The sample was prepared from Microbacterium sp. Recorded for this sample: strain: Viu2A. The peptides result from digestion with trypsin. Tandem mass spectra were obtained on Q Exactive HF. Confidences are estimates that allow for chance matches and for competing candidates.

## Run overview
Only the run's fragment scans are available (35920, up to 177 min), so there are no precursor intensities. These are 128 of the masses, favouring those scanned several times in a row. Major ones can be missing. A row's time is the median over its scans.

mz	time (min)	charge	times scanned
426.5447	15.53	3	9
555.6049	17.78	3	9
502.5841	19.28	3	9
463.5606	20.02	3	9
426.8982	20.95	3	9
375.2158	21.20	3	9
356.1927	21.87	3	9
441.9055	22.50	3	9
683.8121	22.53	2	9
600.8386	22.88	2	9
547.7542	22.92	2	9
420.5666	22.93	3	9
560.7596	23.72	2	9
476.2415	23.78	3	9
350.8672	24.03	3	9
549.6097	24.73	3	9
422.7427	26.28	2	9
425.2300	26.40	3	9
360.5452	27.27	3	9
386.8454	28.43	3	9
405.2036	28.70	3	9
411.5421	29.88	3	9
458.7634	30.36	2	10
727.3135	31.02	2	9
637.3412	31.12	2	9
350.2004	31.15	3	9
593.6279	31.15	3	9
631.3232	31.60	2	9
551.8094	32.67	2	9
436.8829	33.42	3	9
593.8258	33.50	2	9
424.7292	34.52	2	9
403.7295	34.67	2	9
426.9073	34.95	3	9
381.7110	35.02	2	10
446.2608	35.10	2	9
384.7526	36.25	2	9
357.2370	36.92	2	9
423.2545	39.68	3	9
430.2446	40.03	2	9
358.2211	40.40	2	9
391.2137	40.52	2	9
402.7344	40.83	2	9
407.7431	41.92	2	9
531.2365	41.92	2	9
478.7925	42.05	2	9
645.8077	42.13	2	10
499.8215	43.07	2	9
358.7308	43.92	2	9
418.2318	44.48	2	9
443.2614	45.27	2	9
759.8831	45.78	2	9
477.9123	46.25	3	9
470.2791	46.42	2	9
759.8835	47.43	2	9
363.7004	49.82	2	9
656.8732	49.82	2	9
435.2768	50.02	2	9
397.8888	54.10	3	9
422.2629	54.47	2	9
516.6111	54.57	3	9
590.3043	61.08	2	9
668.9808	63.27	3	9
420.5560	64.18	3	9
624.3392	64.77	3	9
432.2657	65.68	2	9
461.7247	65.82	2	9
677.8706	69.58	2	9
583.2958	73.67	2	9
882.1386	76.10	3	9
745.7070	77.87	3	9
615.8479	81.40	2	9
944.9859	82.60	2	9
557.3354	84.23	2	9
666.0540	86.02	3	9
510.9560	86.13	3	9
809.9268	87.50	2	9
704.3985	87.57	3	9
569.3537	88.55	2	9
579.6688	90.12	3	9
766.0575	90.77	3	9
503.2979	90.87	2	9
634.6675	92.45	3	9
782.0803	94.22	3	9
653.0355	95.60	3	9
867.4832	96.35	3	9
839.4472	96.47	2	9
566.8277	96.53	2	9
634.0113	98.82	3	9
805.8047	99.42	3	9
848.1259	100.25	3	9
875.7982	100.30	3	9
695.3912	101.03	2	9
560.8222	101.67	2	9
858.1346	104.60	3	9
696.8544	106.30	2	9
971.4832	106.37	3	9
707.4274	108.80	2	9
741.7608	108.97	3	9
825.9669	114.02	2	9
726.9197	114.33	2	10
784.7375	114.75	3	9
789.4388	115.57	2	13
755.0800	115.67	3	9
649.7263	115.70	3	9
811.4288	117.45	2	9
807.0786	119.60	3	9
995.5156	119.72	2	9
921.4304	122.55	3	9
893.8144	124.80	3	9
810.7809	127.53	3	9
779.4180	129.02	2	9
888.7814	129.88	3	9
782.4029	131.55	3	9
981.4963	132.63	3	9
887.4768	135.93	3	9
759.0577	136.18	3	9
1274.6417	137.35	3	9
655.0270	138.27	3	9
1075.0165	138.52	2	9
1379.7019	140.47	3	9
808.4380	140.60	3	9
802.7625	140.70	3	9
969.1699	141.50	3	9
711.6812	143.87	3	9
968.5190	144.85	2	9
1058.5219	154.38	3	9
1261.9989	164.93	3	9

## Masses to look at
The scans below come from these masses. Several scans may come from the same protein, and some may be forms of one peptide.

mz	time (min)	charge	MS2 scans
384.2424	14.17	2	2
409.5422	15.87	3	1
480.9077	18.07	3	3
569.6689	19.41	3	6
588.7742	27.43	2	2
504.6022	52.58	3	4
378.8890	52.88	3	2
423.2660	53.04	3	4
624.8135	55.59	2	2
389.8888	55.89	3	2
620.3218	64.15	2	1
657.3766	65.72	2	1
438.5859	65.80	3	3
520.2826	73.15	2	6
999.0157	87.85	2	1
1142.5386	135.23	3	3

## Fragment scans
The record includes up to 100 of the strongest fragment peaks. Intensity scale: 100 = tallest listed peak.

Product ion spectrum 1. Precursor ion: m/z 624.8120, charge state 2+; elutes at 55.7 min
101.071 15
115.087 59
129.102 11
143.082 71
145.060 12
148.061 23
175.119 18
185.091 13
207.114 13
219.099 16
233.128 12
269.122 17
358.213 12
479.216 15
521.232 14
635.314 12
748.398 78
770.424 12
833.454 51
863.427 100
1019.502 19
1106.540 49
Hits:
  AASGVDLRPYAE [99%]
Source protein: Cupin domain-containing protein (NMQ05_16010, A0ACD4B4Y7, Microbacterium maritypicum)
Annotated peaks:
863.43,y7
748.40,y6
143.08,b2
115.09,a2
1106.54,y10
148.06,y1
1019.50,y9
269.12,b4-H2O
219.10,y2
479.22,y4
770.42,b8
145.06,int SG
635.31,y5

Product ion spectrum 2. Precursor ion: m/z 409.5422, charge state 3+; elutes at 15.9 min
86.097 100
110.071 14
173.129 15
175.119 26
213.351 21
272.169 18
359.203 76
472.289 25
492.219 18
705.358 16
Hits:
  EVHSGASSLSPR [90%]
Source protein: DNA-binding response regulator (MLI01_31300, A0A4Y4B8N9, Microbacterium maritypicum)
Annotated peaks:
86.10,immonium L/I
359.20,y3
175.12,y1
472.29,y4
492.22,b5-H2O
272.17,y2
110.07,immonium H

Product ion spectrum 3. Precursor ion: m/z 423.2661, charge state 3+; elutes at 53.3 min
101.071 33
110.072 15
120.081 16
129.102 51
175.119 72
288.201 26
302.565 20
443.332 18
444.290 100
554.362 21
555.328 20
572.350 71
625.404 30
Hits:
  KLIAQAAQGVLR [99%]
Source protein: NAD-dependent succinate-semialdehyde dehydrogenase (NMQ05_14295, A0ACD4B3R4, Microbacterium maritypicum)
Annotated peaks:
444.29,y4
175.12,y1
572.35,y5
101.07,immonium Q
625.40,b6
288.20,y2
554.36,b5
555.33,y5-NH3

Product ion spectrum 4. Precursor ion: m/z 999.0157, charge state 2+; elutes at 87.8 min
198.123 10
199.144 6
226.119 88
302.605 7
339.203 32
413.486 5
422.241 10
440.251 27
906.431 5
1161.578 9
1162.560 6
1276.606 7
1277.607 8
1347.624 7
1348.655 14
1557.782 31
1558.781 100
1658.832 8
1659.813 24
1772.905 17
Hits:
  PQITPIADTAQDLELSER [90%]
Source protein: Pyruvate dehydrogenase E1 component alpha subunit (MLI01_08530, A0A4Y4B2K8, Microbacterium maritypicum)
Annotated peaks:
226.12,b2
339.20,b3
1557.78,y14
440.25,b4
422.24,b4-H2O
198.12,a2
1161.58,y10
1277.61,y11 iso1
1658.83,y15
1276.61,y11

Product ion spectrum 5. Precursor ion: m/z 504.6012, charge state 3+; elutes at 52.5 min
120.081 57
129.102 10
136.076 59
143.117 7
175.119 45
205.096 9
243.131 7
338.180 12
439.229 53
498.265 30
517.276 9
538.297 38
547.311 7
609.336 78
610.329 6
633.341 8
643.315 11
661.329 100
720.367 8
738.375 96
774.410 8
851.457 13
Hits:
  SGKGPAYIEAVTYR [99%]
Source protein: Pyruvate dehydrogenase E1 component alpha subunit (MLI01_08530, A0A4Y4B2K8, Microbacterium maritypicum)
Annotated peaks:
661.33,b7
738.38,y6
609.34,y5
136.08,immonium Y
439.23,y3
175.12,y1
538.30,y4
498.27,b6
851.46,y7
338.18,y2
643.32,b7-H2O
720.37,y6-H2O
774.41,b8
243.13,int IE

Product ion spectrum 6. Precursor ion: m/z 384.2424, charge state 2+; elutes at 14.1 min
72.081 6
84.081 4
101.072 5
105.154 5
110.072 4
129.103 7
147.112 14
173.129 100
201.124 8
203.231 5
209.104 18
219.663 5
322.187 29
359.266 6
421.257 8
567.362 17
Hits:
  TVAHLVK [95%]
Source protein: 50S ribosomal protein L30 (rpmD, A0ACD4B4B2, Microbacterium maritypicum)
Annotated peaks:
173.13,a2
322.19,int AHL
209.10,int AH
567.36,y5
147.11,y1
201.12,b2
421.26,int VAHL
129.10,y1-H2O
72.08,immonium V
359.27,y3
84.08,immonium K-NH3
110.07,immonium H

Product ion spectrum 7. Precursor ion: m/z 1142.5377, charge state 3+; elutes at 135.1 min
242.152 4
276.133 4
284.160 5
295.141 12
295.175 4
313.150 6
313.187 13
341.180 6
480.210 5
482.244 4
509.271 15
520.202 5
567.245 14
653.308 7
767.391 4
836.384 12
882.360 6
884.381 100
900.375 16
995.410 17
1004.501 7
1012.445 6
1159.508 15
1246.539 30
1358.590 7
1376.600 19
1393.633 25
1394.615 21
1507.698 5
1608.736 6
Hits: unidentified

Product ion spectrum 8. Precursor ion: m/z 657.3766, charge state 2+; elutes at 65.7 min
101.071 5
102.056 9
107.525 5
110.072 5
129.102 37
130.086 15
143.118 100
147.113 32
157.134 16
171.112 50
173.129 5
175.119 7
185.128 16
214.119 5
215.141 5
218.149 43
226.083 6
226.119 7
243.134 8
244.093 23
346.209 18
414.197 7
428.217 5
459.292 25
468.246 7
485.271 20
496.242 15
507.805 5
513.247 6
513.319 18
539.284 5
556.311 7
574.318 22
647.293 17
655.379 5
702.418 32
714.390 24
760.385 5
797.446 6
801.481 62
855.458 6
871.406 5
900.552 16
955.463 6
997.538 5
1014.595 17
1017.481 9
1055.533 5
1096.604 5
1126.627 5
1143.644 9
Hits:
  GIENVVKDLQAK [99%]
Source protein: 50S ribosomal protein L28 (rpmB, A0ACD4B566, Microbacterium maritypicum)
Annotated peaks:
143.12,a2
801.48,y7
171.11,b2
218.15,y2
129.10,y1-H2O
147.11,y1
702.42,y6
459.29,y4
244.09,int EN
574.32,y5
485.27,int KDLQ
346.21,y3
1014.60,y9
900.55,y8
496.24,b5-NH3
130.09,y1-NH3
1143.64,y10
102.06,immonium E
243.13,int IE
414.20,b4
556.31,y5-H2O
855.46,b8
226.08,int EN-H2O
1096.60,b10
1126.63,y10-NH3
215.14,int IE-CO
507.81,y9++
428.22,int DLQA
214.12,int NV
101.07,immonium Q

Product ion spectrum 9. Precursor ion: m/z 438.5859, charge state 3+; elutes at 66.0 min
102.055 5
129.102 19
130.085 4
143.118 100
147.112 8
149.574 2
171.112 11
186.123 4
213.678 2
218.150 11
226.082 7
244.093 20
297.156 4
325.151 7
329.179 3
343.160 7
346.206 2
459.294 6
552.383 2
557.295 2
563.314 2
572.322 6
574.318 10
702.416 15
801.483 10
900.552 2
Same neutral mass as scan 8, in a different charge state and at about the same time. The peaks in common include that scan's y1, y2, y3, y4, y5, y6, y7 and y8.
Hits:
  GIENVVKDLQAK [99%]
Source protein: 50S ribosomal protein L28 (rpmB, A0ACD4B566, Microbacterium maritypicum)
Annotated peaks:
143.12,a2
244.09,int EN
129.10,y1-H2O
702.42,y6
218.15,y2
171.11,b2
574.32,y5
801.48,y7
147.11,y1
226.08,int EN-H2O
325.15,int ENV-H2O
343.16,int ENV
459.29,y4
572.32,y10++
102.06,immonium E
130.09,y1-NH3
329.18,y3-NH3
346.21,y3
563.31,y10-H2O++
900.55,y8
557.30,y5-NH3

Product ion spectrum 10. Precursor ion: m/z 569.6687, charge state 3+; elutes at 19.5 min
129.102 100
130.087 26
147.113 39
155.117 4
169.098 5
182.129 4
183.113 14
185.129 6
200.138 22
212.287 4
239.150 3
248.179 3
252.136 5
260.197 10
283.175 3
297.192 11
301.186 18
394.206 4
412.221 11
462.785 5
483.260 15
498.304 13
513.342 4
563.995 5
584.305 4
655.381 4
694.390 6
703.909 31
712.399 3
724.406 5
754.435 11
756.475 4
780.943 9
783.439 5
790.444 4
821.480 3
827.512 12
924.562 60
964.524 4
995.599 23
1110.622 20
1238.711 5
Hits:
  KATPAKDAPASRPGVLK [99%]
Source protein: 50S ribosomal protein L15 (rplO, A0ACD4B4E9, Microbacterium maritypicum)
Annotated peaks:
129.10,y1-H2O
924.56,y9
147.11,y1
703.91,y14++
130.09,y1-NH3
995.60,y10
200.14,b2
1110.62,y11
301.19,b3
183.11,b2-NH3
498.30,y10++
827.51,y8
754.44,y15++
297.19,int PAK
412.22,int PAKD
260.20,y2
780.94,b16++
694.39,b7-H2O
564.00,precursor-NH3+++
724.41,b15++
462.79,y9++
783.44,b8
169.10,int PA
1238.71,y12
655.38,y13++
182.13,b2-H2O
756.48,y7
513.34,y5
712.40,b7
283.18,b3-H2O

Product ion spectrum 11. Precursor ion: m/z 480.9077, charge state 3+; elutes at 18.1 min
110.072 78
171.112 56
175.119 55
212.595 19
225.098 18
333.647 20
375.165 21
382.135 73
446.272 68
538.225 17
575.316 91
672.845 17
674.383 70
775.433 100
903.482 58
Hits:
  PTDSHQTVEATVR [99%]
Source protein: Potassium transporter Trk (NMQ05_02040, A0ACD4B6U3, Microbacterium maritypicum)
Annotated peaks:
775.43,y7
575.32,y5
110.07,immonium H
674.38,y6
446.27,y4
903.48,y8
171.11,a2
175.12,y1
375.17,b7-H2O++
333.65,b6++
225.10,int SH
538.23,b5

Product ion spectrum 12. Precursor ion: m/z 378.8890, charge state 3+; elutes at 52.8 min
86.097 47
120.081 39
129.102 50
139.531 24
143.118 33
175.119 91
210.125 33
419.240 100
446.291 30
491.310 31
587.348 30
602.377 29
Hits:
  LRGFKNPFR [90%]
Source protein: 50S ribosomal protein L15 (rplO, A0ACD4B4E9, Microbacterium maritypicum)
Annotated peaks:
419.24,y3
175.12,y1
86.10,immonium L/I
120.08,immonium F
210.13,y3++
602.38,b5

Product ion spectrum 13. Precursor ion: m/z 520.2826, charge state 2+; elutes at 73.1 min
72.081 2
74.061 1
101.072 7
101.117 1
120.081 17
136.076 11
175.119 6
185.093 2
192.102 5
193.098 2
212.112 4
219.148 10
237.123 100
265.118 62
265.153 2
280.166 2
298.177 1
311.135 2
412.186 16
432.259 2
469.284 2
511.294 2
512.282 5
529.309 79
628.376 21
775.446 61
Hits:
  TYFVPSLGR [99%]
Source protein: 50S ribosomal protein L28 (rpmB, A0ACD4B566, Microbacterium maritypicum)
Annotated peaks:
237.12,a2
529.31,y5
265.12,b2
775.45,y7
628.38,y6
120.08,immonium F
412.19,b3
136.08,immonium Y
175.12,y1
512.28,y5-NH3
511.29,y5-H2O
432.26,y4
280.17,int PSL-H2O
185.09,int PS
72.08,immonium V
298.18,int PSL
74.06,a1

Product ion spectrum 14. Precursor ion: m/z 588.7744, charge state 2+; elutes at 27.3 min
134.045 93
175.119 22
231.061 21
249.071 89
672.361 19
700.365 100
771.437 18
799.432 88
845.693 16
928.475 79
Hits:
  VDRETVVEDD [90%]
Source protein: Potassium transporter Trk (NMQ05_02040, A0ACD4B6U3, Microbacterium maritypicum)
Annotated peaks:
700.37,b6
134.05,y1
249.07,y2
799.43,b7
928.48,b8
231.06,y2-H2O
771.44,a7

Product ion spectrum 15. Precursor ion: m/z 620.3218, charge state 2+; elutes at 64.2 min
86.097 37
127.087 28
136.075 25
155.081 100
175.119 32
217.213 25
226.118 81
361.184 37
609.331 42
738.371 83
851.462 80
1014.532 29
Relative to scan 5, this peptide measures about 272.15 Da lighter. The peaks in common include that scan's y1, y5, y6 and y7. Moved by the same mass: scan 5's b6 to 226.12 (b3 here).
Hits:
  GPAYIEAVTYR [99%]
Source protein: Pyruvate dehydrogenase E1 component alpha subunit (MLI01_08530, A0A4Y4B2K8, Microbacterium maritypicum)
Annotated peaks:
155.08,b2
738.37,y6
226.12,b3
851.46,y7
609.33,y5
361.18,y6-NH3++
86.10,immonium L/I
175.12,y1
1014.53,y8
127.09,a2
136.08,immonium Y

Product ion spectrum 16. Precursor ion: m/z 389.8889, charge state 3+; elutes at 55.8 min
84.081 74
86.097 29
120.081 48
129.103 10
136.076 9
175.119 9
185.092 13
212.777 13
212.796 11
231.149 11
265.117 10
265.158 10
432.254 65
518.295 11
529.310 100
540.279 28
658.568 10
Compared with scan 13, the neutral mass is about 128.09 Da heavier. The peaks in common include that scan's y1, y4 and y5. Shifted by that mass: that scan's b3 to 540.28 (b4 here).
Hits:
  KTYFVPSLGR [90%]
Source protein: 50S ribosomal protein L28 (rpmB, A0ACD4B566, Microbacterium maritypicum)
Annotated peaks:
529.31,y5
84.08,immonium K-NH3
432.25,y4
120.08,immonium F
86.10,immonium L/I
540.28,b4
185.09,int PS
265.16,y5++
265.12,int TY
175.12,y1
136.08,immonium Y

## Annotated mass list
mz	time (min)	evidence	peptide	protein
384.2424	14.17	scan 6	TVAHLVK	rpmD
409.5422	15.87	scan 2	EVHSGASSLSPR	DNA-binding response regulator (A0A4Y4B8N9)
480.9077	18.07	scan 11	PTDSHQTVEATVR	Potassium transporter Trk (A0ACD4B6U3)
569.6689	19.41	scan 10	KATPAKDAPASRPGVLK	rplO
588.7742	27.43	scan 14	VDRETVVEDD	Potassium transporter Trk (A0ACD4B6U3)
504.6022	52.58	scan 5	SGKGPAYIEAVTYR	Pyruvate dehydrogenase E1 component alpha subunit (A0A4Y4B2K8)
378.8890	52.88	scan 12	LRGFKNPFR	rplO
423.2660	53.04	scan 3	KLIAQAAQGVLR	NAD-dependent succinate-semialdehyde dehydrogenase (A0ACD4B3R4)
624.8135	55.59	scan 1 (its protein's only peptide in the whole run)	AASGVDLRPYAE	Cupin domain-containing protein (A0ACD4B4Y7) (rests on one peptide)
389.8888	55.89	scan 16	KTYFVPSLGR	rpmB
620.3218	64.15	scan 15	GPAYIEAVTYR	Pyruvate dehydrogenase E1 component alpha subunit (A0A4Y4B2K8)
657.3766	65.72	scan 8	GIENVVKDLQAK	rpmB
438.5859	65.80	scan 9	GIENVVKDLQAK	rpmB
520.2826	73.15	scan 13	TYFVPSLGR	rpmB
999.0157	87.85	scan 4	PQITPIADTAQDLELSER	Pyruvate dehydrogenase E1 component alpha subunit (A0A4Y4B2K8)
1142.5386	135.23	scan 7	unassigned	-

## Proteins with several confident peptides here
- Scans 4, 5 and 15: 3 peptides of Pyruvate dehydrogenase E1 component alpha subunit (MLI01_08530, A0A4Y4B2K8, Microbacterium maritypicum). These scans cover residues 3-20 and 253-266 of its 373 residues.
- Scans 8, 9, 13 and 16: 3 peptides of 50S ribosomal protein L28 (rpmB, A0ACD4B566, Microbacterium maritypicum). These scans cover residues 36-45 and 63-74 of its 78 residues.
- Scans 10 and 12: 2 peptides of 50S ribosomal protein L15 (rplO, A0ACD4B4E9, Microbacterium maritypicum). These scans cover residues 55-71 and 130-138 of its 211 residues.
- Scans 11 and 14: 2 peptides of Potassium transporter Trk (NMQ05_02040, A0ACD4B6U3, Microbacterium maritypicum). These scans cover residues 3-15 and 95-104 of its 104 residues.